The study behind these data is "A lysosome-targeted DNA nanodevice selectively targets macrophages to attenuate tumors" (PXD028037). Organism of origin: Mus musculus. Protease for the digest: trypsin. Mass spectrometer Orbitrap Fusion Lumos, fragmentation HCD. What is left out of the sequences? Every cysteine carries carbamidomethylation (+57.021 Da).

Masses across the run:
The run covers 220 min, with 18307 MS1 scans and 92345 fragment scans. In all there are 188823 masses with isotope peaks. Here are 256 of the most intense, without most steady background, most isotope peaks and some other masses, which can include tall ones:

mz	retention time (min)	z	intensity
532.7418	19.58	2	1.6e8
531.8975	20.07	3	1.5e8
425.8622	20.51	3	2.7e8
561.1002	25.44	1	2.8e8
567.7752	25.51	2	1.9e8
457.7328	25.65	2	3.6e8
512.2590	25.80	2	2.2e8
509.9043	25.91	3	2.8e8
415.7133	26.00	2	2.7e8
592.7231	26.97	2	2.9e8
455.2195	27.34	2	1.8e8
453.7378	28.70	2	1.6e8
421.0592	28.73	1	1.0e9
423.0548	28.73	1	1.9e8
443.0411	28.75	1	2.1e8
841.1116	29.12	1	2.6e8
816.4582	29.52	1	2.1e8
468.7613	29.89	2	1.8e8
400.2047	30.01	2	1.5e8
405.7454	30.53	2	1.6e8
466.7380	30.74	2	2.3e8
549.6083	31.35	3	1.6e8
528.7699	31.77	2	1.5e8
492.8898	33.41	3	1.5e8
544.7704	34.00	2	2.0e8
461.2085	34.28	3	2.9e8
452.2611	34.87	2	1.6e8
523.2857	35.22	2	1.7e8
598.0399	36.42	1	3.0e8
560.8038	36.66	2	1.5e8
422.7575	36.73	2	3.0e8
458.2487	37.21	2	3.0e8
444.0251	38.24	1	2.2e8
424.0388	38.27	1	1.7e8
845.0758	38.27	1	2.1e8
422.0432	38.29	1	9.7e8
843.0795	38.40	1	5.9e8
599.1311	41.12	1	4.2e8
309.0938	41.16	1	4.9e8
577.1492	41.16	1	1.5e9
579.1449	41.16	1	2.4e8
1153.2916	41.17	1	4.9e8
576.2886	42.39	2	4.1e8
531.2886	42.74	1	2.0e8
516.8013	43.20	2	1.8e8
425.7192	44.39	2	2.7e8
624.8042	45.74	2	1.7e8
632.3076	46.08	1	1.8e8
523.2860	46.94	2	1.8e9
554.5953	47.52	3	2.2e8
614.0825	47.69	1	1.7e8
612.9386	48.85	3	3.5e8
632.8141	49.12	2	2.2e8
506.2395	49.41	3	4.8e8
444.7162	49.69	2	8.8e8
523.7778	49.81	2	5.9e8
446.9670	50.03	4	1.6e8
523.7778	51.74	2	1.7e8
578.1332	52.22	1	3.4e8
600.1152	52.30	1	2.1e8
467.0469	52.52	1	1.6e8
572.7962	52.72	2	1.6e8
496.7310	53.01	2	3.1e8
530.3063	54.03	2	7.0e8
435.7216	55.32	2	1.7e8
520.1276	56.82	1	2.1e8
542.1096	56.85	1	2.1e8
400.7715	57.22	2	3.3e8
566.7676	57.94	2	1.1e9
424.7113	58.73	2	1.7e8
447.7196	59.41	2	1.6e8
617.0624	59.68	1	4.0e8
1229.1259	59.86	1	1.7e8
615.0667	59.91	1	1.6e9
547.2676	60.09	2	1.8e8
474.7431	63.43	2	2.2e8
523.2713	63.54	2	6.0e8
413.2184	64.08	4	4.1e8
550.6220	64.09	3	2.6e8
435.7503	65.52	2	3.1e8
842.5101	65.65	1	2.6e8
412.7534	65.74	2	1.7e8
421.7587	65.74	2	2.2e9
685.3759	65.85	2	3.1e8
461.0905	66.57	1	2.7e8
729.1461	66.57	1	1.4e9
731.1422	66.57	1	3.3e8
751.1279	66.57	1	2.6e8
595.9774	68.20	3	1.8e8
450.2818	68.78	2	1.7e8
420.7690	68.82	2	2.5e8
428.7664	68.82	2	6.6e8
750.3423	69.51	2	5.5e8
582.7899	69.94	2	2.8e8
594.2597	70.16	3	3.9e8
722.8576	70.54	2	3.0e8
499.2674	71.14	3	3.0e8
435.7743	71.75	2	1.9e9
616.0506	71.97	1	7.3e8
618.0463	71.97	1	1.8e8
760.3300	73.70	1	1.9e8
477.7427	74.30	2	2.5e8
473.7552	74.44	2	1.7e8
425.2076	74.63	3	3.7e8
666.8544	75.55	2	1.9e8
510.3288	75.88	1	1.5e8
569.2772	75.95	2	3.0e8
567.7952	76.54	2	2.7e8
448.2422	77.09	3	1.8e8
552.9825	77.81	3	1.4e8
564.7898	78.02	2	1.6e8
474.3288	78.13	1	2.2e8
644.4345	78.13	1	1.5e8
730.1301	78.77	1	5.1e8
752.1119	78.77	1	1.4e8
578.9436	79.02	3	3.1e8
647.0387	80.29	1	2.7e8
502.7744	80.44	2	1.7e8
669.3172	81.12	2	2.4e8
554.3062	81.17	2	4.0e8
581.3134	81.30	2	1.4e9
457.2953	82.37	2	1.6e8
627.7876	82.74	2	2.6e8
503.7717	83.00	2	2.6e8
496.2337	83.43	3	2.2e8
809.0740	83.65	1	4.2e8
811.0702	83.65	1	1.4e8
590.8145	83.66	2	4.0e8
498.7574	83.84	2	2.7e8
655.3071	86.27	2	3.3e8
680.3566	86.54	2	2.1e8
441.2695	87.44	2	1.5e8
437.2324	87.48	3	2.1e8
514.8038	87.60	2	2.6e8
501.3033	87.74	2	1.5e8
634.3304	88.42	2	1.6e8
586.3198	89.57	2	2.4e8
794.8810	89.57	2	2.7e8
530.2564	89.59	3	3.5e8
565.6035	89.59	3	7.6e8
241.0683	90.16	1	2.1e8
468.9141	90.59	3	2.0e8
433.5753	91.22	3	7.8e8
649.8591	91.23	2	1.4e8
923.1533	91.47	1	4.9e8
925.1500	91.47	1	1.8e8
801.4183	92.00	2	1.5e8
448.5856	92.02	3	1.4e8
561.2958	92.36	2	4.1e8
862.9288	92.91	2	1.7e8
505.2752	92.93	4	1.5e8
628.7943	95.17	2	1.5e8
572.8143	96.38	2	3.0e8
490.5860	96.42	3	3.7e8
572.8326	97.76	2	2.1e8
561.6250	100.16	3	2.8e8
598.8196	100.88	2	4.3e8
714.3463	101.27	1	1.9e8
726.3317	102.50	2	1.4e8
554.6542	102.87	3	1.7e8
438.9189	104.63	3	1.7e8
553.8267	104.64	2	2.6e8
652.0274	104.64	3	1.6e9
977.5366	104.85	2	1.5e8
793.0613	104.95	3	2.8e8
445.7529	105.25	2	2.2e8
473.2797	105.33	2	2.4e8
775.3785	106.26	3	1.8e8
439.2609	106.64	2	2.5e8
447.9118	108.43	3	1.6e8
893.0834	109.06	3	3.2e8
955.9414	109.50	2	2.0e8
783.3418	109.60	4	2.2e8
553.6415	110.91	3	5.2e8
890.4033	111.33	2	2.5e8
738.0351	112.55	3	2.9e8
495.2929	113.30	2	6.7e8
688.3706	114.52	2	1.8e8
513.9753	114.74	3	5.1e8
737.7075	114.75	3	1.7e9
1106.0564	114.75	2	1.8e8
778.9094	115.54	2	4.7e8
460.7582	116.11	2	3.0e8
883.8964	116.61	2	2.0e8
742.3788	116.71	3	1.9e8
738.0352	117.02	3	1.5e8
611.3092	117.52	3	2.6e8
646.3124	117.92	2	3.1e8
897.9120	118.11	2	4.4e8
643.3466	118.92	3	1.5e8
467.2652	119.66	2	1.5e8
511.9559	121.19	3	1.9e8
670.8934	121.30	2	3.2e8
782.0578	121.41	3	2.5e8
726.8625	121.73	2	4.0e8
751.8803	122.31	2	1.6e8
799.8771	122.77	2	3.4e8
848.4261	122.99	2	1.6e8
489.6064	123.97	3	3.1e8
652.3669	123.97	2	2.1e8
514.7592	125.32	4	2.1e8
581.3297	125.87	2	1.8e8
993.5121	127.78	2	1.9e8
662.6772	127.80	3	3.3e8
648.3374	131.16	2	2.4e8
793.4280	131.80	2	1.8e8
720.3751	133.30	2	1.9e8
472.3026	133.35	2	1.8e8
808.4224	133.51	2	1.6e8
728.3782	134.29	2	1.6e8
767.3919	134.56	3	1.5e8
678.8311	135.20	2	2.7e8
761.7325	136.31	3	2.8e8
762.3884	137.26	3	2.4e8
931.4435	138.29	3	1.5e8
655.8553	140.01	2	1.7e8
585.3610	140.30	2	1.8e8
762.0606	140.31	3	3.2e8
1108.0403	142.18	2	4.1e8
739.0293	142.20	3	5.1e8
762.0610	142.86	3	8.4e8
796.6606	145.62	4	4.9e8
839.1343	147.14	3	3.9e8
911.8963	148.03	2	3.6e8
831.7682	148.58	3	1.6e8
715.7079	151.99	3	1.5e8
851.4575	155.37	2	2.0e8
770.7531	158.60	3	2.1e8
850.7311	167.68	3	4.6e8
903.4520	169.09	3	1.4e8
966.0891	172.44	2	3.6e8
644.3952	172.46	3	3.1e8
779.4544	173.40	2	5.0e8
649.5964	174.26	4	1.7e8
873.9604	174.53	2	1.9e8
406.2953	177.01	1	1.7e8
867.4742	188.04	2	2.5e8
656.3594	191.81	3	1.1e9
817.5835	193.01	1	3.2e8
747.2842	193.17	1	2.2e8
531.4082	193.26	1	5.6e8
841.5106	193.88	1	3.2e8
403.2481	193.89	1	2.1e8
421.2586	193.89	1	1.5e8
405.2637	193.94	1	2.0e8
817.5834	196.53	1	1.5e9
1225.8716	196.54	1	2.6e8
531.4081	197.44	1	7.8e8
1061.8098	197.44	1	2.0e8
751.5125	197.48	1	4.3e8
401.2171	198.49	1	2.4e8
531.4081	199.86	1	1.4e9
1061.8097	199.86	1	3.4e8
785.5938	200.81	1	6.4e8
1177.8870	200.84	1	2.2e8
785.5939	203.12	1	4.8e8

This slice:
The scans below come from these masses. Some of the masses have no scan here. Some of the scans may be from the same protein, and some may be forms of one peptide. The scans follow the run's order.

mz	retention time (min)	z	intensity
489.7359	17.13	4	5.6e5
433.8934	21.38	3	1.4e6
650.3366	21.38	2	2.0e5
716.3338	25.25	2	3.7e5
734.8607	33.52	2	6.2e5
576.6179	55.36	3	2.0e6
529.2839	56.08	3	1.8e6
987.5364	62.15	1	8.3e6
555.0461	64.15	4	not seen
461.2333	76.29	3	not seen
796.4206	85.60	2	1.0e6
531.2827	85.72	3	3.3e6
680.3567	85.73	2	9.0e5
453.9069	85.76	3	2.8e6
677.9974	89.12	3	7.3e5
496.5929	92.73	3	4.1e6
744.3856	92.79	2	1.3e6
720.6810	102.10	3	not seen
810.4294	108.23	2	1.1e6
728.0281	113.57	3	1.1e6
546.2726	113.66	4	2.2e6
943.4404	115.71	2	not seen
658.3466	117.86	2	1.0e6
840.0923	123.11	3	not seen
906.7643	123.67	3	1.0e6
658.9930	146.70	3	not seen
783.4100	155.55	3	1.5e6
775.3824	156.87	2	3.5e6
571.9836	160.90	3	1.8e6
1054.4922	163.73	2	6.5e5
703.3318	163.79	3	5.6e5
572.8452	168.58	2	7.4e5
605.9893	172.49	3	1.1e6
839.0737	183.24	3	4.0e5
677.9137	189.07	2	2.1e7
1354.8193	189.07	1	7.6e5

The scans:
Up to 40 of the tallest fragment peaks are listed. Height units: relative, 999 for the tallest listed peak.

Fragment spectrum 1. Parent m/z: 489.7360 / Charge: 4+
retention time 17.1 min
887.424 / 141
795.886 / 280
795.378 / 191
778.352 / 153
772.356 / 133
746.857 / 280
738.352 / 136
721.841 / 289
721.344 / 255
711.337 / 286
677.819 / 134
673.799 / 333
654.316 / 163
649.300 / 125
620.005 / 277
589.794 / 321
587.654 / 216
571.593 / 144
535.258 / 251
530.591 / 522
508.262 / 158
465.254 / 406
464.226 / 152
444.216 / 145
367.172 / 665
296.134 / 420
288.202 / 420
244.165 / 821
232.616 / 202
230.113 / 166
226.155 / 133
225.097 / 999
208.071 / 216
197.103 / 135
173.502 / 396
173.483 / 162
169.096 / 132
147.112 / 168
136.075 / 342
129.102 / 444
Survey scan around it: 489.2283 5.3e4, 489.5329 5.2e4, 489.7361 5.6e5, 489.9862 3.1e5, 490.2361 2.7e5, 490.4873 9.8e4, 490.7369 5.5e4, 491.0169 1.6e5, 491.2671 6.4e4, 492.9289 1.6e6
Peak labels: 225.097 b2, 244.165 y2, 367.172 b4, 530.591 y13^3, 129.102 y1-H2O, 296.134 b3, 136.075 imm(Y), 589.794 y9^2, 711.337 y11^2, 795.886 y13^2 iso1, 746.857 y12^2, 535.258 b6, 232.616 b5^2, 795.378 y13^2, 147.112 y1, 654.316 y10^2, 508.262 y8^2, 778.352 b8, 464.226 b5, 444.216 y7^2, 571.593 b15^3, 887.424 y7, 738.352 y12-NH3^2, 197.103 a2, 226.155 y2-H2O, 169.096 internal AP, 649.300 b7
Peptide call: SHAAPANEYKQDRDEPK
Reliability: 99%
Protein: Solute carrier family 4 (anion exchanger), member 1, adaptor protein (Slc4a1ap, E9Q585)

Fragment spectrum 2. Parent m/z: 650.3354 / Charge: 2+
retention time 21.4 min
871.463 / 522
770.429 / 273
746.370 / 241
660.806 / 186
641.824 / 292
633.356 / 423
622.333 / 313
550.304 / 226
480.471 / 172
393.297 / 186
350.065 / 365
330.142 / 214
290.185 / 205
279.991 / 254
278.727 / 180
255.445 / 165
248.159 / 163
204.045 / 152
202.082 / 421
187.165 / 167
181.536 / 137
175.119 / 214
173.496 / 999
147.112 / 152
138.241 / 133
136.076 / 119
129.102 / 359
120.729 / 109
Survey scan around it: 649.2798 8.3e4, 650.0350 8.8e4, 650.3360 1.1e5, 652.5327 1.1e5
Peak labels: 871.463 y8, 633.356 y6, 202.082 b2, 129.102 y1-H2O, 641.824 precursor-NH3^2, 770.429 y7, 330.142 b4, 248.159 y2, 147.112 y1
Peptide call: SNAGVTHGTINTK
Reliability: 99%
Protein: Nuclear factor NF-kappa-B p105 subunit (Nfkb1, P25799)

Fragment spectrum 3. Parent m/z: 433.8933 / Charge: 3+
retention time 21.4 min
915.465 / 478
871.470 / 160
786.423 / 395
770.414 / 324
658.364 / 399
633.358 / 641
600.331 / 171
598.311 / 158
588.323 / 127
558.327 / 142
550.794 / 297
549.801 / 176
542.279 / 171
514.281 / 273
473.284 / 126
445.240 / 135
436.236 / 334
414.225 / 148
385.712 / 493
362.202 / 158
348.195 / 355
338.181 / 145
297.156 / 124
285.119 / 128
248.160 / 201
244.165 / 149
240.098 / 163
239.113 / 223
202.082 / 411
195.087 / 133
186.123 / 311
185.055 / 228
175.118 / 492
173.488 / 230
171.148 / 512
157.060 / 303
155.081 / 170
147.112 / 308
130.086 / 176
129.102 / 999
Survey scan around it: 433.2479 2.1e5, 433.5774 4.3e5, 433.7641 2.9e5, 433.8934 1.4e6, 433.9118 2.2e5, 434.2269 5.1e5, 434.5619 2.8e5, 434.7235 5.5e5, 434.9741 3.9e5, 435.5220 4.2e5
The same neutral mass as scan 2, at another charge and at about the same time. The peaks in common include that scan's b2, y1, y2, y6, y7 and y8.
Peak labels: 129.102 y1-H2O, 633.358 y6, 385.712 y7^2, 202.082 b2, 436.236 y8^2, 770.414 y7, 147.112 y1, 514.281 y10^2, 185.055 b2-NH3, 248.160 y2, 549.801 y11^2, 130.086 y1-NH3, 871.470 y8, 362.202 y3, 598.311 y12-NH3^2, 338.181 internal VTH, 558.327 y5-H2O
Peptide call: SNAGVTHGTINTK
Reliability: 99%
Protein: Nuclear factor NF-kappa-B p105 subunit (Nfkb1, P25799)
Looks chimeric with: VVGKEQGQNLAR [z=3] - 175.118 y1, 473.284 y4, 658.364 y6, 786.423 y7, 915.465 y8

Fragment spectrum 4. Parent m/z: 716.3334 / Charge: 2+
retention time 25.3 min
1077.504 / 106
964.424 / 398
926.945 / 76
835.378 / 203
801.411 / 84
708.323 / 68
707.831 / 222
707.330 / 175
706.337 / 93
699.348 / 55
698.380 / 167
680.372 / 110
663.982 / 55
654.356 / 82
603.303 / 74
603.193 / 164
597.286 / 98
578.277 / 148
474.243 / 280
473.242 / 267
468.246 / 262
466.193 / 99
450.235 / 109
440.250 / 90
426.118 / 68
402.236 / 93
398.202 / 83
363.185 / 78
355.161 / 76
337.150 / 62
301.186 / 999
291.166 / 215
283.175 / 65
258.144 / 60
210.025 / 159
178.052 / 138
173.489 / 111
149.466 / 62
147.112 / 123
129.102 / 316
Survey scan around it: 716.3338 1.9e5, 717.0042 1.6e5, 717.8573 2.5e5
Peak labels: 964.424 y8, 129.102 y1-H2O, 468.246 b4, 707.831 precursor-H2O^2 iso1, 835.378 y7, 707.330 precursor-H2O^2, 578.277 y5, 147.112 y1, 450.235 b4-H2O, 1077.504 y9, 597.286 b5, 706.337 y6, 440.250 a4, 363.185 y3, 355.161 b3, 603.303 y10^2, 708.323 b6-H2O, 337.150 b3-H2O, 258.144 y2-H2O
Peptide call: [Gln->pyro-Glu]-QDKIEEQSQSEK
Reliability: 99%
Protein: Ceramide transfer protein (Cert1, Q9EQG9)

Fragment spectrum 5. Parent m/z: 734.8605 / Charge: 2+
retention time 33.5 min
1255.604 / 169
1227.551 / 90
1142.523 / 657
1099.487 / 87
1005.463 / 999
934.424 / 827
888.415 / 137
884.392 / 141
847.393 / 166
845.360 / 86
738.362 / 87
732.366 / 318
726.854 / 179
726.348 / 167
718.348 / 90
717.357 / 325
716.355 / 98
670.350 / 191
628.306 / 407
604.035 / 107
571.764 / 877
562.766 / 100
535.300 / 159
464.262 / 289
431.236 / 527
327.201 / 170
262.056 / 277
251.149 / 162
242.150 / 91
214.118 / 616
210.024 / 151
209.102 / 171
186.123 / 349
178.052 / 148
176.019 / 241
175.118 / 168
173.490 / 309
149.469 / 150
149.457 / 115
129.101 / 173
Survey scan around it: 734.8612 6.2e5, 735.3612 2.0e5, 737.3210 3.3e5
Peak labels: 1005.463 y10, 571.764 y11^2, 934.424 y9, 1142.523 y11, 214.118 b2, 431.236 y4, 628.306 y12^2, 186.123 a2, 732.366 y7, 464.262 b4, 726.854 precursor-NH3^2 iso1, 209.102 internal HA, 327.201 b3, 1255.604 y12, 175.118 y1, 726.348 precursor-NH3^2, 847.393 y8, 251.149 internal IH, 535.300 b5
Peptide call: NVIHASDSVDGAQR
Reliability: 99%
Protein: Nucleoside diphosphate kinase, mitochondrial (Nme4, Q9WV84)

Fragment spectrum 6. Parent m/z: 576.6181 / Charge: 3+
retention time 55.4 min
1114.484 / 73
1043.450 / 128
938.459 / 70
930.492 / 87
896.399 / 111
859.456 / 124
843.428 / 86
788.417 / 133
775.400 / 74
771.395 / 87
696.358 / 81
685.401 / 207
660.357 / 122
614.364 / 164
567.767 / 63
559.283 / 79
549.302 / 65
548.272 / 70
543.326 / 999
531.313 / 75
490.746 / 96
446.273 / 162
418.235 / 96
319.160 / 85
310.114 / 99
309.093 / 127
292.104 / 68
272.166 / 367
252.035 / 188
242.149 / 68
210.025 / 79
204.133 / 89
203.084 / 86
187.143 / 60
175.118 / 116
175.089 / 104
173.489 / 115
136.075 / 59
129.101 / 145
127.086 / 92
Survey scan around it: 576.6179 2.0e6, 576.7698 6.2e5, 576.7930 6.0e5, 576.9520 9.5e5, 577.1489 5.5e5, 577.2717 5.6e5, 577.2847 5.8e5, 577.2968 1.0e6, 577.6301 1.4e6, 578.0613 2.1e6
Peak labels: 543.326 y5, 272.166 y5^2, 685.401 y7, 614.364 y6, 446.273 y4, 1043.450 b10, 175.118 y1, 896.399 b9-H2O, 175.089 a2, 203.084 b2, 559.283 y11^2, 1114.484 b11
Peptide call: AMIGHTDSTEAAPGTIR
Reliability: 90%
Protein: Nucleoside diphosphate kinase, mitochondrial (Nme4, Q9WV84)

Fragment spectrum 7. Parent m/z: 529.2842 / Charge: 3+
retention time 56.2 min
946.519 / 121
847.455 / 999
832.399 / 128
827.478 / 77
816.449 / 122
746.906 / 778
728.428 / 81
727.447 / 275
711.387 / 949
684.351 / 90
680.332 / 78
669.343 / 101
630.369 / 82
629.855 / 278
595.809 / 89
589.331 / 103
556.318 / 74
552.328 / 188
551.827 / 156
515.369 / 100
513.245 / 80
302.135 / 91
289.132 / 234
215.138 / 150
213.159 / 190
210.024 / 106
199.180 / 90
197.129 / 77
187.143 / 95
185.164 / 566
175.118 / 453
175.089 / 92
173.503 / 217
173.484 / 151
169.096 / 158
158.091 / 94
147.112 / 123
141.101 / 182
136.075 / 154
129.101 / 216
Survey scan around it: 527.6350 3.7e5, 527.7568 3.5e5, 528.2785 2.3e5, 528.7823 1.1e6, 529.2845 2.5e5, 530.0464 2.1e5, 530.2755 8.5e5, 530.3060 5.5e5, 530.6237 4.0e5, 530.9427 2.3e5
Peak labels: no assignments
Peptide call: unidentified

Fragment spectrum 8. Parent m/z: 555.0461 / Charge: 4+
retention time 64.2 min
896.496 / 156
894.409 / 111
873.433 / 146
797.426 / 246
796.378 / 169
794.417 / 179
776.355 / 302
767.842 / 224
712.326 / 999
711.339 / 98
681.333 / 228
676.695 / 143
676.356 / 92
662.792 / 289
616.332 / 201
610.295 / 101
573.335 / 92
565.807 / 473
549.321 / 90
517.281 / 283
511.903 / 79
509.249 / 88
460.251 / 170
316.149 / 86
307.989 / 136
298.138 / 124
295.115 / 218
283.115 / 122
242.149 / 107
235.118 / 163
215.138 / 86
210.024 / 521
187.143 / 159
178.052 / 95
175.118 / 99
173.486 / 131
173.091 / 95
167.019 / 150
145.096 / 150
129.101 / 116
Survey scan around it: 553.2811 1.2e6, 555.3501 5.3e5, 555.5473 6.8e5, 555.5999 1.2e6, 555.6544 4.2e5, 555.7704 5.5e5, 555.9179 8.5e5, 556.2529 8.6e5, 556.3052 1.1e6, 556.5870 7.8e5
Peak labels: 565.807 y10^2, 517.281 y9^2, 797.426 y7, 616.332 y11^2, 460.251 y4, 896.496 y8, 145.096 a2, 873.433 b8, 298.138 internal DSL-H2O, 175.118 y1, 173.091 b2, 573.335 y5, 316.149 internal DSL
Peptide call: TAQEKDSLITPHVSHLSTPR
Reliability: 99%
Protein: E3 SUMO-protein ligase RanBP2 (Ranbp2, Q9ERU9)

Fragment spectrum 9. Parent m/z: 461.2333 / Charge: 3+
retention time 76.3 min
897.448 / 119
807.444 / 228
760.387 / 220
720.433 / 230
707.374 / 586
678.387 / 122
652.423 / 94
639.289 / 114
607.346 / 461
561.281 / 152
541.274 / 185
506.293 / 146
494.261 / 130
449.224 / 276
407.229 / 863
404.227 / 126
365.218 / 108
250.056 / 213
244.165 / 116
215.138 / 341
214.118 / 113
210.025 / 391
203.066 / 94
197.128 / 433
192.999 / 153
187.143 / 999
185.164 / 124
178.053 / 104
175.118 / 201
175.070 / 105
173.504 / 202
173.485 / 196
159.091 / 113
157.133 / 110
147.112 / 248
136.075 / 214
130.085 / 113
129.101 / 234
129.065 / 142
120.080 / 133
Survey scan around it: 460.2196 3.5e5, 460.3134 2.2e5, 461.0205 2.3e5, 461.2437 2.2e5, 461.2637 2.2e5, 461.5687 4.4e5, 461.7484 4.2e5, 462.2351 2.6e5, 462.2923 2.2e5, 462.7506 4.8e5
Peak labels: 707.374 y6-H2O, 147.112 y1, 129.101 y1-H2O, 541.274 y4, 639.289 b5-H2O, 159.091 imm(W), 130.085 y1-NH3
Peptide call: QQWVDAIEQHK
Reliability: 60%
Protein: Ceramide transfer protein (Cert1, Q9EQG9), if the peptide is right

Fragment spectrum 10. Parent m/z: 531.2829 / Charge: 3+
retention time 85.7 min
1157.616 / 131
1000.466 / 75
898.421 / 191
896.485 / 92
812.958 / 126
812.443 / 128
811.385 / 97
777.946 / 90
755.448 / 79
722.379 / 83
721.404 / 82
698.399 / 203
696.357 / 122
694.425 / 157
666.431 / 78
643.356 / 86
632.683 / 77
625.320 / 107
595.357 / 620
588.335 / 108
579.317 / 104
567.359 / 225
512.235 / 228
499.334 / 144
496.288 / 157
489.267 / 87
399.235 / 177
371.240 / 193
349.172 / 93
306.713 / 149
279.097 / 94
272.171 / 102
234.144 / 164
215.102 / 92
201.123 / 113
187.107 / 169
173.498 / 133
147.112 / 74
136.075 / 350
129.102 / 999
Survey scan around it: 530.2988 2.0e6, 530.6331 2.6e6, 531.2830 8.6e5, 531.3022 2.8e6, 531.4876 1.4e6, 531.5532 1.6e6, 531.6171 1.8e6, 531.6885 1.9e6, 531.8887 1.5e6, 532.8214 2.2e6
Peak labels: 129.102 y1-H2O, 595.357 b5, 136.075 imm(Y), 512.235 y4, 567.359 a5, 371.240 a3, 898.421 y8, 399.235 b3, 187.107 internal VS, 234.144 y2, 496.288 b4, 694.425 b6, 696.357 y6, 625.320 y5, 811.385 y7, 279.097 internal YD, 349.172 y3, 896.485 b8, 666.431 a6, 147.112 y1
Peptide call: RLEPVVSDAIYDSK
Reliability: 99%
Protein: Nuclear factor NF-kappa-B p105 subunit (Nfkb1, P25799)

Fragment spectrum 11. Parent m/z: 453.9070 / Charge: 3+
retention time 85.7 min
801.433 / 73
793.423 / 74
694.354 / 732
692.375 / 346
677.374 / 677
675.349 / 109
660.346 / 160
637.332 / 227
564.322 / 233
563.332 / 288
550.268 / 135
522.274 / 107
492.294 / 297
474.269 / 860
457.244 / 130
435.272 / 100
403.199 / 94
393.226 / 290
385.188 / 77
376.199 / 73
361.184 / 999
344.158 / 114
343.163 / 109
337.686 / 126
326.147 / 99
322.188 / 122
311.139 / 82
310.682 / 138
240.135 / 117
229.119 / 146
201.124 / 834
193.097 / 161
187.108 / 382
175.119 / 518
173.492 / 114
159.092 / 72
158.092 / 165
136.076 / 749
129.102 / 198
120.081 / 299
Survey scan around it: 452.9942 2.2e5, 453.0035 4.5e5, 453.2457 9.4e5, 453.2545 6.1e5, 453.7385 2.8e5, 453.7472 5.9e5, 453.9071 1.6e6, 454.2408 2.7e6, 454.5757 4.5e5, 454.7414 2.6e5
Peak labels: 361.184 y3, 474.269 y4, 136.076 imm(Y), 694.354 y6, 175.119 y1, 120.081 b2-H2O^2, 637.332 y5, 158.092 y1-NH3, 550.268 b4-NH3, 457.244 y4-NH3, 240.135 b2-NH3, 344.158 y3-NH3, 403.199 b3-NH3, 311.139 internal YF, 793.423 y7
Peptide call: QKYFVGYLGER
Reliability: 99%
Protein: Arachidonate 5-lipoxygenase-activating protein (Alox5ap, P30355)

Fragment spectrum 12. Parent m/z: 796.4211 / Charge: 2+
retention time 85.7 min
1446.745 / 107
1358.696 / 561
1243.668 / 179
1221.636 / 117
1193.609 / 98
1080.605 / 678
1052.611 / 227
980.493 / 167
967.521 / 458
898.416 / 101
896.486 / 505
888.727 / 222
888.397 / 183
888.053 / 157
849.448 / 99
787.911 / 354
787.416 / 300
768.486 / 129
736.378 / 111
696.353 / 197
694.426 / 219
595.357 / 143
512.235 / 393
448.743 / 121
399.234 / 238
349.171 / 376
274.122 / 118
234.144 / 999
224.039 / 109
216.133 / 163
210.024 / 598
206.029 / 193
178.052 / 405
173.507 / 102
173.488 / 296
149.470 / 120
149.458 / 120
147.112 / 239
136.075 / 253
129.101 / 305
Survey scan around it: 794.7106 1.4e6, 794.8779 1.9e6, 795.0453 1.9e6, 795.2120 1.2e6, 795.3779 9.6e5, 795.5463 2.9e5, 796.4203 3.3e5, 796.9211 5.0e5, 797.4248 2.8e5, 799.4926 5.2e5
Same neutral mass as scan 10, at another charge and at about the same time. The peaks in common include scan 10's b6, b8, y1, y2, y3, y4, y6 and y8.
Peak labels: 234.144 y2, 1080.605 b10, 1358.696 b12, 896.486 b8, 967.521 b9, 512.235 y4, 349.171 y3, 787.911 precursor-NH3^2, 129.101 y1-H2O, 787.416 precursor-H2O^2, 136.075 imm(Y), 147.112 y1, 399.234 b3, 1052.611 a10, 694.426 b6, 696.353 y6, 1243.668 b11, 216.133 y2-H2O, 595.357 b5, 448.743 b8^2, 898.416 y8, 1193.609 y11
Peptide call: RLEPVVSDAIYDSK
Reliability: 99%
Protein: Nuclear factor NF-kappa-B p105 subunit (Nfkb1, P25799)

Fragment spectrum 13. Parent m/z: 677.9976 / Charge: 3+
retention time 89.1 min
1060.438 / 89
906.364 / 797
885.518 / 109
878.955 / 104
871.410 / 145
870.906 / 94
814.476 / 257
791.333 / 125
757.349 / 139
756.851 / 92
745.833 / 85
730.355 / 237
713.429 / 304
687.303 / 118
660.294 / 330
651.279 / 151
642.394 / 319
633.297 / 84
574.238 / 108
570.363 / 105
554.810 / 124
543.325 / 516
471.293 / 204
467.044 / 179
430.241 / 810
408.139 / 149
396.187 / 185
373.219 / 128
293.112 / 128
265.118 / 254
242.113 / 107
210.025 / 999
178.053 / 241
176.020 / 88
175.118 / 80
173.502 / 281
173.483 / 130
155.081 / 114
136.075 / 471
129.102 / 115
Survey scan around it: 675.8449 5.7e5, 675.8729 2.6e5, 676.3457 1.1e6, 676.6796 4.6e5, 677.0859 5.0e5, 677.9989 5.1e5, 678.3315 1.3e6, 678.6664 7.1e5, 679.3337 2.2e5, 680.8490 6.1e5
Peak labels: 430.241 y4, 906.364 b8, 543.325 y5, 660.294 b6, 642.394 y6, 713.429 y7, 814.476 y8, 651.279 b13-H2O^2, 373.219 y3, 791.333 b7, 554.810 y12-H2O^2, 155.081 internal PG, 885.518 y9, 574.238 b11^2, 242.113 internal PGS, 1060.438 b10, 175.118 y1
Peptide call: SRSDVDMDPGSATAVLGPTR
Reliability: 99%
Protein: Isoform 5 of Rho guanine nucleotide exchange factor 1 (Arhgef1, Q61210-5) (or a close relative)

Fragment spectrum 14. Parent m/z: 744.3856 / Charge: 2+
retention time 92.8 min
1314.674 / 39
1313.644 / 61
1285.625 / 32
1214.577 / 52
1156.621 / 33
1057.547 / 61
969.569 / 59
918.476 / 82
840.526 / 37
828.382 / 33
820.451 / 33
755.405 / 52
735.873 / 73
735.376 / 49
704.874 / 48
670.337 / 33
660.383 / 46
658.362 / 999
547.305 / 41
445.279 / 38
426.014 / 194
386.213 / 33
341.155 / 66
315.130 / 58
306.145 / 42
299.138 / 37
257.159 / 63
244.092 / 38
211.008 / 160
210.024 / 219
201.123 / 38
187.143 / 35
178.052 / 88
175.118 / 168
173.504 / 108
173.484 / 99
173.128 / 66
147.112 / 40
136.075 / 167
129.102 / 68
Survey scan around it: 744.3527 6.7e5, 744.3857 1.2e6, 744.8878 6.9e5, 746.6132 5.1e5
Peak labels: 658.362 y12^2, 175.118 y1, 918.476 y8, 735.873 precursor-NH3^2, 257.159 y2-NH3, 1057.547 y9-NH3, 1313.644 b13, 315.130 b4, 1214.577 b12, 735.376 precursor-H2O^2, 660.383 y6, 547.305 y5, 244.092 b3, 386.213 y7-H2O^2, 1156.621 y10-NH3, 828.382 b8
Peptide call: GDAAVREELMAAVR
Reliability: 99%
Protein: 26S proteasome non-ATPase regulatory subunit 6 (Psmd6, Q99JI4)

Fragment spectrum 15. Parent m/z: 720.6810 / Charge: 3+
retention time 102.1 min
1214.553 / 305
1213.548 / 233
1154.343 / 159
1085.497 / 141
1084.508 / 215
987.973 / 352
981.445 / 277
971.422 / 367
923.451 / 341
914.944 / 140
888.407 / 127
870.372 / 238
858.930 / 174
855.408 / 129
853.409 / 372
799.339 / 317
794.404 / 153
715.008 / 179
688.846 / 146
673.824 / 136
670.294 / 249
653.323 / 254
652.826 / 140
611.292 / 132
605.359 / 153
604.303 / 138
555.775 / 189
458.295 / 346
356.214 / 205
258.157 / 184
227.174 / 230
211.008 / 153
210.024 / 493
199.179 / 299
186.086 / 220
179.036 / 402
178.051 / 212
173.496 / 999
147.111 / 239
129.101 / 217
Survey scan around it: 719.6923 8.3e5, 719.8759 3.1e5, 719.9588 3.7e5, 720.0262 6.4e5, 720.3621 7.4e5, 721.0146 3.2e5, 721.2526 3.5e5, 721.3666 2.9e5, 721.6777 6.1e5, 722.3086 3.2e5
Peak labels: 987.973 y16^2, 923.451 y15^2, 147.111 y1, 186.086 b2, 129.101 y1-H2O, 715.008 precursor-NH3^3, 858.930 y14^2, 794.404 y13^2, 914.944 y15-NH3^2, 673.824 y11^2
Peptide call: ANEEELKRLDEELEDAEK
Reliability: 90%
Protein: 26S proteasome non-ATPase regulatory subunit 6 (Psmd6, Q99JI4)

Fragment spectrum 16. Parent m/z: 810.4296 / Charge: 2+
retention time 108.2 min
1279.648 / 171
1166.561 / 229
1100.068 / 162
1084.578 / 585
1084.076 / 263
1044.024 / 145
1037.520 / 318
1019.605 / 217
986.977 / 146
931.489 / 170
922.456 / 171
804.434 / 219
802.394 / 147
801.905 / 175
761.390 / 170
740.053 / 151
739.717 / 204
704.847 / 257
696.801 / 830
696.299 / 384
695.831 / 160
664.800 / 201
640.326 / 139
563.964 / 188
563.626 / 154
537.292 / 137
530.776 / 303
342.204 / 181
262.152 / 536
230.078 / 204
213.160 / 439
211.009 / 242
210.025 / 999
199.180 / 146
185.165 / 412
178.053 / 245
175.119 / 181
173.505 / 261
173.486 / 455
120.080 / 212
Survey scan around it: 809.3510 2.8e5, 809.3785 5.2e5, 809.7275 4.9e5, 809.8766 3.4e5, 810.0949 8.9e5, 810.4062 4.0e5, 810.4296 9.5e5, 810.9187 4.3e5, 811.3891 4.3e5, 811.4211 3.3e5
Peak labels: 262.152 y2, 213.160 b2, 185.165 a2, 1037.520 b8, 175.119 y1, 801.905 precursor-NH3^2, 695.831 y11-NH3^2
Peptide call: VLLWHMEQAIHSR
Reliability: 25%
Alternative assignments: EISNFSPIARKDSR [20%]
The fragments do not clearly separate these candidates.
Protein: DDB1- and CUL4-associated factor 5 (Dcaf5, Q80T85), if the peptide is right

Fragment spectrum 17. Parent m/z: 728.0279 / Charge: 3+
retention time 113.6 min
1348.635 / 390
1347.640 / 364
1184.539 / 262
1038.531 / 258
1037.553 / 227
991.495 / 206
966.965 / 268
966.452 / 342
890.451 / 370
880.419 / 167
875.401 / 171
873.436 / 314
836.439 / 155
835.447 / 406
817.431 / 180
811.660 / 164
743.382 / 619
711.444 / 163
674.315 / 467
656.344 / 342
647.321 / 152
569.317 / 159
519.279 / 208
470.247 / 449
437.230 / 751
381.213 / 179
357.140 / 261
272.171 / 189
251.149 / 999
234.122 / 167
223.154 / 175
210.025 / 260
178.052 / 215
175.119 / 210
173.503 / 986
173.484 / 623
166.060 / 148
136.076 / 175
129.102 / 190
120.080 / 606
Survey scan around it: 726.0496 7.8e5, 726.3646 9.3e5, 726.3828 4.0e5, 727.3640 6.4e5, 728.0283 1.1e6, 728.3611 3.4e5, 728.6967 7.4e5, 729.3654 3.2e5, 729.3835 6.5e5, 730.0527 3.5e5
Peak labels: 251.149 b2, 437.230 b3, 743.382 y7, 120.080 imm(F), 674.315 y13^2, 470.247 y4, 835.447 b7, 1348.635 y13 iso1, 890.451 y8, 1347.640 y13, 656.344 y6, 966.452 y18^2, 873.436 y17^2, 357.140 internal PSGD, 175.119 y1, 991.495 y9, 817.431 b7-H2O, 223.154 a2, 569.317 y5
Peptide call: LHWPTSLPSGDTFSSVGTHR
Reliability: 99%
Protein: Ceramide transfer protein (Cert1, Q9EQG9)

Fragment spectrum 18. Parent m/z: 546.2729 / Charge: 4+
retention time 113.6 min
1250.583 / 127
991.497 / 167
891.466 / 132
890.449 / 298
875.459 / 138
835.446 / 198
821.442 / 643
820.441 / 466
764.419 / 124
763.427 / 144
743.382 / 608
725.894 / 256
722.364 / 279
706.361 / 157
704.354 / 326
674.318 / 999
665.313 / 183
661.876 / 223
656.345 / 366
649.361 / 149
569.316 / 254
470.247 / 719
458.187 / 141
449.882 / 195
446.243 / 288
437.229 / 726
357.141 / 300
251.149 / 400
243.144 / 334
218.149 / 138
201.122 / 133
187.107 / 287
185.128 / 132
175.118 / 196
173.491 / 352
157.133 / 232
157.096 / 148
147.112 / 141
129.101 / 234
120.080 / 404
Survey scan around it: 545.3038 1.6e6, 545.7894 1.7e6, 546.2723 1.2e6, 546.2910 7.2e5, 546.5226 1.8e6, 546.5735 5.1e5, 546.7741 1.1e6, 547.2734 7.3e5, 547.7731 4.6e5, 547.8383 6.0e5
Same neutral mass as scan 17, in a different charge state and at about the same time. The peaks in common include scan 17's y1, y4, y5, y6, y7, y8, y9 and y13^2.
Peak labels: 674.318 y13^2, 437.229 b3, 470.247 y4, 743.382 y7, 120.080 imm(F), 251.149 b2, 656.345 y6, 704.354 b6-H2O, 357.141 internal PSGD, 890.449 y8, 187.107 internal SV, 722.364 b6, 569.316 y5, 129.101 internal VG-CO, 835.446 b7, 175.118 y1, 449.882 y13^3, 665.313 y13-H2O^2, 991.497 y9, 157.096 internal VG, 458.187 internal PSGDT, 201.122 internal SL, 1250.583 y12
Peptide call: LHWPTSLPSGDTFSSVGTHR
Reliability: 99%
Protein: Ceramide transfer protein (Cert1, Q9EQG9)

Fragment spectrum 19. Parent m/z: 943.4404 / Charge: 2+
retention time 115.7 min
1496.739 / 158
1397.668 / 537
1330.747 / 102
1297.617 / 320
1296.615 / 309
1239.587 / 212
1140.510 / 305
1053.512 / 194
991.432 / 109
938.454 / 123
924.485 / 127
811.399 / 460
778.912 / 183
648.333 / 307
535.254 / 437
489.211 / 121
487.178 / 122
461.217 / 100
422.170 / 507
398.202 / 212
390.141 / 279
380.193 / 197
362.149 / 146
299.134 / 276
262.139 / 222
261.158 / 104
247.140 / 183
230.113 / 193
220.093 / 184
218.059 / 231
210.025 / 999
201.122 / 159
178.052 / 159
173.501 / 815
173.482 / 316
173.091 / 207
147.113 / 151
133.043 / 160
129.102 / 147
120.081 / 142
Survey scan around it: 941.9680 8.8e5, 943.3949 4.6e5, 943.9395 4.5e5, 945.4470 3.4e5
Peak labels: 1397.668 y12, 422.170 y3, 811.399 y6, 535.254 y4, 1297.617 y11 iso1, 1296.615 y11, 648.333 y5, 390.141 b4, 218.059 internal GC, 262.139 y2, 1239.587 y10, 173.091 b2, 230.113 b3, 133.043 imm(C(cam)), 201.122 internal VT, 1496.739 y13, 147.113 y1, 129.102 y1-H2O, 362.149 a4, 924.485 y7, 489.211 b5, 461.217 a5
Peptide call: TAGCVTGGEEIYLLCDK
Reliability: 99%
Protein: Nuclear factor NF-kappa-B p105 subunit (Nfkb1, P25799)

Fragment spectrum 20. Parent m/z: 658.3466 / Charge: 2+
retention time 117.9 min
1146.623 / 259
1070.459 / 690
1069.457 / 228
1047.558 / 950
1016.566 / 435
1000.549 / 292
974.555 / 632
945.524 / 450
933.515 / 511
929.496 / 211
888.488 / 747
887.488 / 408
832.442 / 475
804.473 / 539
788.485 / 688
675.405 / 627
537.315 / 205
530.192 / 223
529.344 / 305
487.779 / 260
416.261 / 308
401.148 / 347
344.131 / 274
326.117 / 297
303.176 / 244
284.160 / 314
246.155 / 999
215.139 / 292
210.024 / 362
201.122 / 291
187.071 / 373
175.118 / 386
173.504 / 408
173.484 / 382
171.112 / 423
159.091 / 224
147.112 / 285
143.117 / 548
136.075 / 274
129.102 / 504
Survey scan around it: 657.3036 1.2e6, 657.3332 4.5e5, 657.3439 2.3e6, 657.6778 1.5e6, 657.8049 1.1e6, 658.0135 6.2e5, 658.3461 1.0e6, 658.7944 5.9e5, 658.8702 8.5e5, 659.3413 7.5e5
Peak labels: 246.155 y2, 832.442 y7, 945.524 y8, 175.118 y1, 187.071 b2
Peptide call: EGSPLKEESLAR
Reliability: 90%
Protein: Ermin (Ermn, Q5EBJ4)
Looks chimeric with: GIVNEQFLLQR [z=2] - 171.112 b2, 303.176 y2, 416.261 y3, 529.344 y4, 804.473 y6, 933.515 y7, 1047.558 y8, 1146.623 y9

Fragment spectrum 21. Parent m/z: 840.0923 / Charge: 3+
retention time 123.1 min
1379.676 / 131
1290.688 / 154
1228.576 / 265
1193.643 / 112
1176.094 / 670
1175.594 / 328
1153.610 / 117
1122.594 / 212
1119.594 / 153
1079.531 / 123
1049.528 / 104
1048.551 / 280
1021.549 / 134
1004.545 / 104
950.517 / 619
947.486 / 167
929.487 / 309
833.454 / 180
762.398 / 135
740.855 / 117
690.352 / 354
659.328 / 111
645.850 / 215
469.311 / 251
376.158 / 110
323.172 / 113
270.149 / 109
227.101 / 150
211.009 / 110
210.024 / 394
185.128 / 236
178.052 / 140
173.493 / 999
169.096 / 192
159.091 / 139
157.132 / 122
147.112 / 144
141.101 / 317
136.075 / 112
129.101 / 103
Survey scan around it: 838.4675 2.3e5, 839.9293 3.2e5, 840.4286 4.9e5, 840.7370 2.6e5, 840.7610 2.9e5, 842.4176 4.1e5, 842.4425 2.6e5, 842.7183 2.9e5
Peak labels: 1176.094 y21^2 iso1, 950.517 y8, 1175.594 y21^2, 141.101 a2, 1228.576 b11, 645.850 y12^2, 1122.594 y10, 169.096 b2, 1290.688 y12, 147.112 y1, 159.091 imm(W), 1021.549 y9, 1079.531 b20^2, 740.855 b14-NH3^2, 1193.643 y11, 136.075 imm(Y), 1004.545 y9-NH3, 129.101 y1-H2O
Peptide call: APPYREPSWGSPATAPYSLETLK
Reliability: 90%
Protein: Solute carrier family 4 (anion exchanger), member 1, adaptor protein (Slc4a1ap, E9Q585)

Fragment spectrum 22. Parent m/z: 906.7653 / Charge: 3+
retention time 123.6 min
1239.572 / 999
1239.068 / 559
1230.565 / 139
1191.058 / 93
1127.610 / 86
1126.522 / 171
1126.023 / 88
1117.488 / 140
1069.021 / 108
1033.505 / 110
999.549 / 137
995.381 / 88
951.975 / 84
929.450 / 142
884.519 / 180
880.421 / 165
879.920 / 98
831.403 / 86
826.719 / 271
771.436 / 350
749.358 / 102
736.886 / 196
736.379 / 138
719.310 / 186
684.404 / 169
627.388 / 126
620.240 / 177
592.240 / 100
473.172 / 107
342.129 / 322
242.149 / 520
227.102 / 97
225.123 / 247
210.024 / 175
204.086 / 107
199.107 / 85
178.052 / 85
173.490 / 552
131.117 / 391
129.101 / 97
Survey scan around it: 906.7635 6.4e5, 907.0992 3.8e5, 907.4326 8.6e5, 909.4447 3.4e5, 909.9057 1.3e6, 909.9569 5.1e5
Peak labels: 1239.572 y22^2 iso1, 1239.068 y22^2, 242.149 b2, 771.436 y8, 342.129 internal PED, 225.123 b2-NH3, 719.310 internal PEDMFV, 884.519 y9, 620.240 internal PEDMF, 1126.522 y20^2 iso1, 684.404 y7, 880.421 y16^2 iso1, 929.450 y17^2, 1230.565 y22-NH3^2, 999.549 y10, 627.388 y6, 473.172 internal PEDM, 879.920 y16^2, 129.101 y1-H2O, 1126.023 y20^2, 1127.610 y11
Peptide call: IQPEDMFVCDINEQDISGPPASKK
Reliability: 90%
Protein: Methylthioribulose-1-phosphate dehydratase (Apip, Q9WVQ5)

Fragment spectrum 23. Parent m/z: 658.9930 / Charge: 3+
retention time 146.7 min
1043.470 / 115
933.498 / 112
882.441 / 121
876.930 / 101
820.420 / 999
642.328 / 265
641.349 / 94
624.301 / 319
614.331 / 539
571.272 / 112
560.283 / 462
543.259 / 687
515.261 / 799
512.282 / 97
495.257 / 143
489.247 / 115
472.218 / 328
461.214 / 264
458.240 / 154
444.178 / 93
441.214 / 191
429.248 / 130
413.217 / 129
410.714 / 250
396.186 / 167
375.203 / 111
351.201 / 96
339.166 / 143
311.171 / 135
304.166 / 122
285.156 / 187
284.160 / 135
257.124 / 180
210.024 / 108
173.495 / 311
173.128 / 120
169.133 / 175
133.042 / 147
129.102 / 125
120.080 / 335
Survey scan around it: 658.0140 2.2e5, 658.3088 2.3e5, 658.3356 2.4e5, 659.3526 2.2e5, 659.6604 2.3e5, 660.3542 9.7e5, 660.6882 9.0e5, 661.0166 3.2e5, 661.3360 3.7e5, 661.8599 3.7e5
Peak labels: 820.420 y8, 120.080 imm(F), 624.301 y6, 410.714 y8^2, 133.042 imm(C(cam)), 284.160 internal PVS, 129.102 y1-H2O, 882.441 b8, 173.128 a2, 933.498 y9, 351.201 y3
Peptide call: SIKDGFSFCIPVSADGFK
Reliability: 90%
Protein: E3 SUMO-protein ligase RanBP2 (Ranbp2, Q9ERU9)

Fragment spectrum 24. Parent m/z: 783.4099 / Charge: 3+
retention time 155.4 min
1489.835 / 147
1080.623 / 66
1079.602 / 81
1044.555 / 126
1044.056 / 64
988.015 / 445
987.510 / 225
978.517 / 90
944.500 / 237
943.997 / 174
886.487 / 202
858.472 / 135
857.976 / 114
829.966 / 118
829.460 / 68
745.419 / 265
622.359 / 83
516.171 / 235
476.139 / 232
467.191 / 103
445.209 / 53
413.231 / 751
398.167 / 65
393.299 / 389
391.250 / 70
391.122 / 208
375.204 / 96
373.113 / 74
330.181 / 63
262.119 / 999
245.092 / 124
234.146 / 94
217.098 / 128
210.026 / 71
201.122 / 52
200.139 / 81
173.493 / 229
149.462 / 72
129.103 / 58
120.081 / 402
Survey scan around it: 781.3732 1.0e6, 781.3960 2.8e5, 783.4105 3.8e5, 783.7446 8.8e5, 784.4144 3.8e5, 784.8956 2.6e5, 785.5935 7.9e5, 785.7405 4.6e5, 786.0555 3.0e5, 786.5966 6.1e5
Peak labels: 262.119 b2, 988.015 y19^2 iso1, 120.081 imm(F), 745.419 y13^2, 944.500 y18^2 iso1, 987.510 y19^2, 886.487 y17^2, 943.997 y18^2, 1489.835 y13, 858.472 y16^2 iso1, 1044.555 y20^2 iso1, 245.092 b2-NH3, 829.966 y15^2 iso1, 857.976 y16^2, 375.204 b3, 234.146 y2, 978.517 y19-H2O^2, 622.359 y5, 1079.602 y9, 829.460 y15^2, 1044.056 y20^2, 129.103 y1-H2O, 445.209 b4-NH3
Peptide call: FNISN[Deamidated]GGPAPEAITDKIFQISK
Reliability: 90%
Protein: Phosphoglucomutase-1 (Pgm1, Q9D0F9)

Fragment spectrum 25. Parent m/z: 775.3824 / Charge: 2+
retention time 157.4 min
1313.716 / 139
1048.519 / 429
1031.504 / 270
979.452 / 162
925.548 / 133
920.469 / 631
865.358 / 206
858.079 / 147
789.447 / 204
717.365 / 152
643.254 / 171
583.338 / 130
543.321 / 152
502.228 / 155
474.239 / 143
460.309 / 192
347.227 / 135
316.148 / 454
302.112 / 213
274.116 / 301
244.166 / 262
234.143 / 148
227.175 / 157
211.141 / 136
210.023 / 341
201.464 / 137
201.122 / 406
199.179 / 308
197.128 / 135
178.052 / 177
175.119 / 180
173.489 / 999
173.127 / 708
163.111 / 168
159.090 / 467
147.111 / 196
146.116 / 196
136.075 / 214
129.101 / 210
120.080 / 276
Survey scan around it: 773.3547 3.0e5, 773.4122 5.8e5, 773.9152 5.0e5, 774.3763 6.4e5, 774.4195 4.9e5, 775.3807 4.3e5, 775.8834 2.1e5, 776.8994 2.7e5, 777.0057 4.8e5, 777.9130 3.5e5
Peak labels: 173.127 a2, 920.469 y8, 159.090 imm(W), 316.148 b3, 1048.519 y9, 201.122 b2, 199.179 internal LL-CO, 274.116 internal DW-CO, 1031.504 y9-NH3, 302.112 internal DW, 129.101 y1-H2O, 147.111 y1, 460.309 y4, 227.175 internal LL, 502.228 b4, 234.143 y2, 347.227 y3
Peptide call: SLDWQMDVDLLSK
Reliability: 99%
Protein: 26S proteasome non-ATPase regulatory subunit 6 (Psmd6, Q99JI4)

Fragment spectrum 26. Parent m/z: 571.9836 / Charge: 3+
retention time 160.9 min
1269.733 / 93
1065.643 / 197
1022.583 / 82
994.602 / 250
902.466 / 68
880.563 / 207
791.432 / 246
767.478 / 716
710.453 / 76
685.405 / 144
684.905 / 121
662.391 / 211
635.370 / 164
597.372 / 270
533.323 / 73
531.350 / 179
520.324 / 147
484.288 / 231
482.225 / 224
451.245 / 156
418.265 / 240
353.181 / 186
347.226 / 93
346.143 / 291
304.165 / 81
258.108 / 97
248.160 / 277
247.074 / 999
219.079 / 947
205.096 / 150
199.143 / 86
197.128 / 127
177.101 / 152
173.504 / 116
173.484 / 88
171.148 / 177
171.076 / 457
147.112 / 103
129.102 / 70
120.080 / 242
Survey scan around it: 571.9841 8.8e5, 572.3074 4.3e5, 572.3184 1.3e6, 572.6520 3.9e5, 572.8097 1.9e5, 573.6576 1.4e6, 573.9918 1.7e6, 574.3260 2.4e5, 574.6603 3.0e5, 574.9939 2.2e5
Peak labels: 247.074 b2, 219.079 a2, 767.478 y7, 346.143 b3, 248.160 y2, 597.372 y5, 994.602 y9, 120.080 imm(F), 484.288 y4, 880.563 y8, 1065.643 y10, 171.148 internal VV-CO, 635.370 y12^2, 177.101 internal GF-CO, 205.096 internal GF, 685.405 y13^2 iso1, 684.905 y13^2, 147.112 y1, 347.226 y3, 1269.733 y12, 199.143 internal VV, 304.165 internal VGF, 710.453 y6, 533.323 y10^2, 129.102 y1-H2O
Peptide call: DMVVGFANLGILHVTK
Reliability: 99%
Protein: Nuclear factor NF-kappa-B p105 subunit (Nfkb1, P25799)

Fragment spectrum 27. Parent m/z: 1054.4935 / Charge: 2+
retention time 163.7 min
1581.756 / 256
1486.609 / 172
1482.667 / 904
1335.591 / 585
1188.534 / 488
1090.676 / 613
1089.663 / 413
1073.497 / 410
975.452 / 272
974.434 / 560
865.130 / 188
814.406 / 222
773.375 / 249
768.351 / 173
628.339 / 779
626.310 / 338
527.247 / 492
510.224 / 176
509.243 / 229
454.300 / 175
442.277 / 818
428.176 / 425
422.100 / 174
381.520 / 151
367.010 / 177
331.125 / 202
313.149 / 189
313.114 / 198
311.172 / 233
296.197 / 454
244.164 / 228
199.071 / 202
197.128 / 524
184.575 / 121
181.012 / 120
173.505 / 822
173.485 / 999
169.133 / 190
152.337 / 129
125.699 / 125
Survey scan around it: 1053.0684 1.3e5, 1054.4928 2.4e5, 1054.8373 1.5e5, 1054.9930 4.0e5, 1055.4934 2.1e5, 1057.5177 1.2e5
Peak labels: 1482.667 y13, 442.277 y4, 628.339 y6, 1335.591 y12, 974.434 y9, 197.128 internal PV, 527.247 b5, 1188.534 y11, 296.197 internal PVV, 428.176 b4, 1073.497 y10, 626.310 b6, 1581.756 y14, 773.375 b7, 311.172 internal NPV, 509.243 b5-H2O, 814.406 y8, 199.071 b2-H2O, 331.125 b3, 313.114 b3-H2O, 169.133 internal PV-CO, 313.149 internal TNP, 510.224 b5-NH3
Peptide call: DTNPVVFFDVCADGEPLGR
Reliability: 99%
Protein: E3 SUMO-protein ligase RanBP2 (Ranbp2, Q9ERU9)

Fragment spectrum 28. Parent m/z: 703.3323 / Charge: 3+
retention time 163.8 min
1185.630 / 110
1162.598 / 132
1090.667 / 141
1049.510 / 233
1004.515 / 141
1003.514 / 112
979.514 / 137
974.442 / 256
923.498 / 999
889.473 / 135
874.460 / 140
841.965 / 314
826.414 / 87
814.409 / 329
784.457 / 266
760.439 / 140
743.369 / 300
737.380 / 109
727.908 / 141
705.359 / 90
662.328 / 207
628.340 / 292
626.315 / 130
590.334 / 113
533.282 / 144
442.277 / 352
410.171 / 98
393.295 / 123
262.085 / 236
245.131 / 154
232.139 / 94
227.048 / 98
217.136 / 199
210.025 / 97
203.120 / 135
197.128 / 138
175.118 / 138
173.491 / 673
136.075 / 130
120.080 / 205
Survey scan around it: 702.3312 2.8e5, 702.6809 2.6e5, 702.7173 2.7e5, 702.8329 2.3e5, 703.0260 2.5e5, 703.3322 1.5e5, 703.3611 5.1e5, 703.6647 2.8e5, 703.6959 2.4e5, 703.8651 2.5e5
Same neutral mass as scan 27, at another charge and at about the same time. Shared peaks include scan 27's b6, y4, y6, y8 and y9.
Peak labels: 442.277 y4, 814.409 y8, 743.369 y7, 628.340 y6, 974.442 y9, 120.080 imm(F), 175.118 y1, 626.315 b6, 410.171 b4-H2O, 232.139 y2, 705.359 internal PVVFFD
Peptide call: DTNPVVFFDVCADGEPLGR
Reliability: 90%
Protein: E3 SUMO-protein ligase RanBP2 (Ranbp2, Q9ERU9)
Looks chimeric with: MLLCEAVAAVMAK [z=2] - 245.131 b2, 590.334 y6, 760.439 y8, 1049.510 y10, 1162.598 y11

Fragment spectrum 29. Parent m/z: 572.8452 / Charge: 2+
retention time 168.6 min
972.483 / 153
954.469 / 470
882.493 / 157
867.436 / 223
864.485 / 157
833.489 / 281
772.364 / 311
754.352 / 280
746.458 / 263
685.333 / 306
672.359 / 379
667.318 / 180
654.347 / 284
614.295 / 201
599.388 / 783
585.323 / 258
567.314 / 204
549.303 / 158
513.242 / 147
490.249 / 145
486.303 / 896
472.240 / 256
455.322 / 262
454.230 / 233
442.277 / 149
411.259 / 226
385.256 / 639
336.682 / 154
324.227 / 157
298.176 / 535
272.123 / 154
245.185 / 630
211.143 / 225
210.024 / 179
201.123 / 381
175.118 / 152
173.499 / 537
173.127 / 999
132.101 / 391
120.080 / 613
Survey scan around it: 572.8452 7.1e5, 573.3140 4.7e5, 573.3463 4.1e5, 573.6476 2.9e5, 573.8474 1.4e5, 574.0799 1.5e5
Peak labels: 173.127 a2, 245.185 y2, 298.176 internal ISP, 132.101 y1, 201.123 b2, 672.359 b7-H2O, 455.322 y4, 585.323 b6-H2O, 472.240 b5-H2O, 411.259 internal ISPL, 882.493 b9-H2O, 324.227 internal PLL, 490.249 b5
Peptide call: TVSTTISPLLL
Reliability: 99%
Protein: Arachidonate 5-lipoxygenase-activating protein (Alox5ap, P30355)

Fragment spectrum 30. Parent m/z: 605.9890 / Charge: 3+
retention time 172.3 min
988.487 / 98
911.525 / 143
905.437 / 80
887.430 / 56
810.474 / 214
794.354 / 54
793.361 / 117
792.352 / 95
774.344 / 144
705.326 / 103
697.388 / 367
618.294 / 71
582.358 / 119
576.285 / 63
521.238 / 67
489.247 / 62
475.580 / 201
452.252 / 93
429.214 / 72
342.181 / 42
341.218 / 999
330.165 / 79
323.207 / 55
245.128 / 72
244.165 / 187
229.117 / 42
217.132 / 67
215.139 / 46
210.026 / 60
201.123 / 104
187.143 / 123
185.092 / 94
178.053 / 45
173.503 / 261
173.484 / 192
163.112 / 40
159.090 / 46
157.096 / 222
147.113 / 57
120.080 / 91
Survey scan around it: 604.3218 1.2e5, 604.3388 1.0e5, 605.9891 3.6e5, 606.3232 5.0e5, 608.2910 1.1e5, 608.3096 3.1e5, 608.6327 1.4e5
Peak labels: 341.218 y3, 697.388 y6, 157.096 a2, 810.474 y7, 244.165 y2, 774.344 b7-H2O, 911.525 y8, 187.143 internal LT-CO, 582.358 y5, 201.123 internal SL, 705.326 b6, 988.487 b9-H2O, 792.352 b7, 185.092 b2, 452.252 y4-NH3, 120.080 imm(F), 905.437 b8, 330.165 internal ESL, 429.214 b4, 245.128 internal PF, 618.294 internal PPFFE, 217.132 internal PF-CO, 521.238 internal PFFE, 576.285 b5, 489.247 internal PPFF, 147.113 y1, 887.430 b8-H2O, 323.207 y3-H2O, 215.139 internal LT, 342.181 internal PPF, 229.117 internal LD
Peptide call: SPPFFESLTLDLQPPK
Reliability: 99%
Protein: Cytoplasmic aconitate hydratase (Aco1, P28271)

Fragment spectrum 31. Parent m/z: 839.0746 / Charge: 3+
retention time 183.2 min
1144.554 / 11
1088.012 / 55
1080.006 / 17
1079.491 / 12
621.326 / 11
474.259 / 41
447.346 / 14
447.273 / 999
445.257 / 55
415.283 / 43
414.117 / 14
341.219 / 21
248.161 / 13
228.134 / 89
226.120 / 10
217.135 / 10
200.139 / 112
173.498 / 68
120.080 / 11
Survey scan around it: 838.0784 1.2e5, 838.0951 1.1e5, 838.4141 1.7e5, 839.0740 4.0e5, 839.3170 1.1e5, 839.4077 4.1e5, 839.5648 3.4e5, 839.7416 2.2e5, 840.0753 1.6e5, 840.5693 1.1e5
Peak labels: 200.139 a2, 228.134 b2, 1088.012 y18^2, 474.259 y4, 341.219 b3, 248.161 y2, 1079.491 y18-NH3^2, 1144.554 y19^2, 621.326 y5, 120.080 imm(F)
Peptide call: NIIPFDQMTIDDLNEIFPETK + a sodium ion in place of a proton (+21.982 Da) (site open)
Reliability: 40%
Protein: ATP synthase peripheral stalk subunit d, mitochondrial (Atp5pd, Q9DCX2), if the peptide is right

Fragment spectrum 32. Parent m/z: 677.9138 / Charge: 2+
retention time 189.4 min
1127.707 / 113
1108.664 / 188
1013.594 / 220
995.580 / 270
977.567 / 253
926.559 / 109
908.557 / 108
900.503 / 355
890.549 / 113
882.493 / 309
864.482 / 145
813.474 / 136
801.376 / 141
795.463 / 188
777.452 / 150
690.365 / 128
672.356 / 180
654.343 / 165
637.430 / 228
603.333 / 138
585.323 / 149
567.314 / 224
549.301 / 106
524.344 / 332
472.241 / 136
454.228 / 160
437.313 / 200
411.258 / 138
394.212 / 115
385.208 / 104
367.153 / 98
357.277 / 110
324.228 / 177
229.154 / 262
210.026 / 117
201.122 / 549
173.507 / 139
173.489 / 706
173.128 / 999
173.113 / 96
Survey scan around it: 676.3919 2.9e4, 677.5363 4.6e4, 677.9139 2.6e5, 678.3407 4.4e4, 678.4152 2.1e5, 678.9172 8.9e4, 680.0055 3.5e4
Peak labels: 173.128 a2, 201.122 b2, 900.503 b9, 882.493 b9-H2O, 995.580 b10-H2O, 229.154 y2, 1013.594 b10, 437.313 y4-H2O, 1108.664 b11-H2O, 672.356 b7-H2O, 324.228 y3-H2O, 585.323 b6-H2O, 603.333 b6, 411.258 internal ISPL, 472.241 b5-H2O, 690.365 b7
Peptide call: TVSTTISPLLLIP
Reliability: 99%
Protein: Arachidonate 5-lipoxygenase-activating protein (Alox5ap, P30355)

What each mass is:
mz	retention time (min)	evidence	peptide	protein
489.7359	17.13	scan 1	SHAAPANEYKQDRDEPK	Slc4a1ap
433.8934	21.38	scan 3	SNAGVTHGTINTK	Nfkb1
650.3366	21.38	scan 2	SNAGVTHGTINTK	Nfkb1
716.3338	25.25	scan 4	[Gln->pyro-Glu]-QDKIEEQSQSEK	Cert1
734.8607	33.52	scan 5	NVIHASDSVDGAQR	Nme4
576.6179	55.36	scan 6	AMIGHTDSTEAAPGTIR	Nme4
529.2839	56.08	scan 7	not assigned	-
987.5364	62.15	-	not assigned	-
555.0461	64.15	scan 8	TAQEKDSLITPHVSHLSTPR	Ranbp2
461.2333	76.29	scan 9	QQWVDAIEQHK (uncertain)	Cert1, if the peptide is right
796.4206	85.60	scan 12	RLEPVVSDAIYDSK	Nfkb1
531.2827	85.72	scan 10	RLEPVVSDAIYDSK	Nfkb1
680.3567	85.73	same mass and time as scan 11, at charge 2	QKYFVGYLGER	Alox5ap
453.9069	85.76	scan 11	QKYFVGYLGER	Alox5ap
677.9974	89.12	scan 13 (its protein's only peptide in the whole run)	SRSDVDMDPGSATAVLGPTR	Arhgef1 (or a close relative) (rests on one peptide)
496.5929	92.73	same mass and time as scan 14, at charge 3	GDAAVREELMAAVR	Psmd6
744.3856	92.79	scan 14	GDAAVREELMAAVR	Psmd6
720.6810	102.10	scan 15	ANEEELKRLDEELEDAEK	Psmd6
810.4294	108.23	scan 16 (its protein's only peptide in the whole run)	VLLWHMEQAIHSR (only a guess)	Dcaf5, if the peptide is right (rests on one peptide)
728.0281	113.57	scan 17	LHWPTSLPSGDTFSSVGTHR	Cert1
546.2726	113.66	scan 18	LHWPTSLPSGDTFSSVGTHR	Cert1
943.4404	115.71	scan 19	TAGCVTGGEEIYLLCDK	Nfkb1
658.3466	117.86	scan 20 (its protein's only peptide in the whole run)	EGSPLKEESLAR	Ermn (rests on one peptide)
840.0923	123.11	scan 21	APPYREPSWGSPATAPYSLETLK	Slc4a1ap
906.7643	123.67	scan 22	IQPEDMFVCDINEQDISGPPASKK	Apip
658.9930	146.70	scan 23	SIKDGFSFCIPVSADGFK	Ranbp2
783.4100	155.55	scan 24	FNISN[Deamidated]GGPAPEAITDKIFQISK	Pgm1
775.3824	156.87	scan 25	SLDWQMDVDLLSK	Psmd6
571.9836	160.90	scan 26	DMVVGFANLGILHVTK	Nfkb1
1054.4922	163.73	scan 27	DTNPVVFFDVCADGEPLGR	Ranbp2
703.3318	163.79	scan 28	DTNPVVFFDVCADGEPLGR	Ranbp2
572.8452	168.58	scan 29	TVSTTISPLLL	Alox5ap
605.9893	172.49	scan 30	SPPFFESLTLDLQPPK	Aco1
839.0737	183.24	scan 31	NIIPFDQMTIDDLNEIFPETK with a sodium ion in place of a proton (+21.982 Da); the site is not settled (only a guess)	Atp5pd, if the peptide is right
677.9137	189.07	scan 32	TVSTTISPLLLIP	Alox5ap
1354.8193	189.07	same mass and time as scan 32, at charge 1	TVSTTISPLLLIP	Alox5ap

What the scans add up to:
- Scans 1 and 21: 2 peptides of Solute carrier family 4 (anion exchanger), member 1, adaptor protein (Slc4a1ap, E9Q585). These scans cover residues 97-119 and 651-667 of its 715 residues.
- Scans 2, 3, 10, 12, 19 and 26: 4 peptides of Nuclear factor NF-kappa-B p105 subunit (Nfkb1, P25799). These scans cover residues 129-144, 228-241, 256-272 and 424-436 of its 971 residues.
- Scans 4, 17 and 18: 2 peptides of Ceramide transfer protein (Cert1, Q9EQG9). These scans cover residues 333-344 and 347-366 of its 624 residues. Scan 9 may belong here too.
- Scans 5 and 6: 2 peptides of Nucleoside diphosphate kinase, mitochondrial (Nme4, Q9WV84). These scans cover residues 121-137 and 147-160 of its 186 residues.
- Scans 8, 23, 27 and 28: 3 peptides of E3 SUMO-protein ligase RanBP2 (Ranbp2, Q9ERU9). These scans cover residues 1719-1736, 2278-2297 and 2890-2908 of its 3053 residues.
- Scans 11, 29 and 32: 3 peptides of Arachidonate 5-lipoxygenase-activating protein (Alox5ap, P30355). These scans cover residues 95-105 and 149-161 of its 161 residues.
- Scans 14, 15 and 25: 3 peptides of 26S proteasome non-ATPase regulatory subunit 6 (Psmd6, Q99JI4). These scans cover residues 33-46, 60-72 and 76-93 of its 389 residues.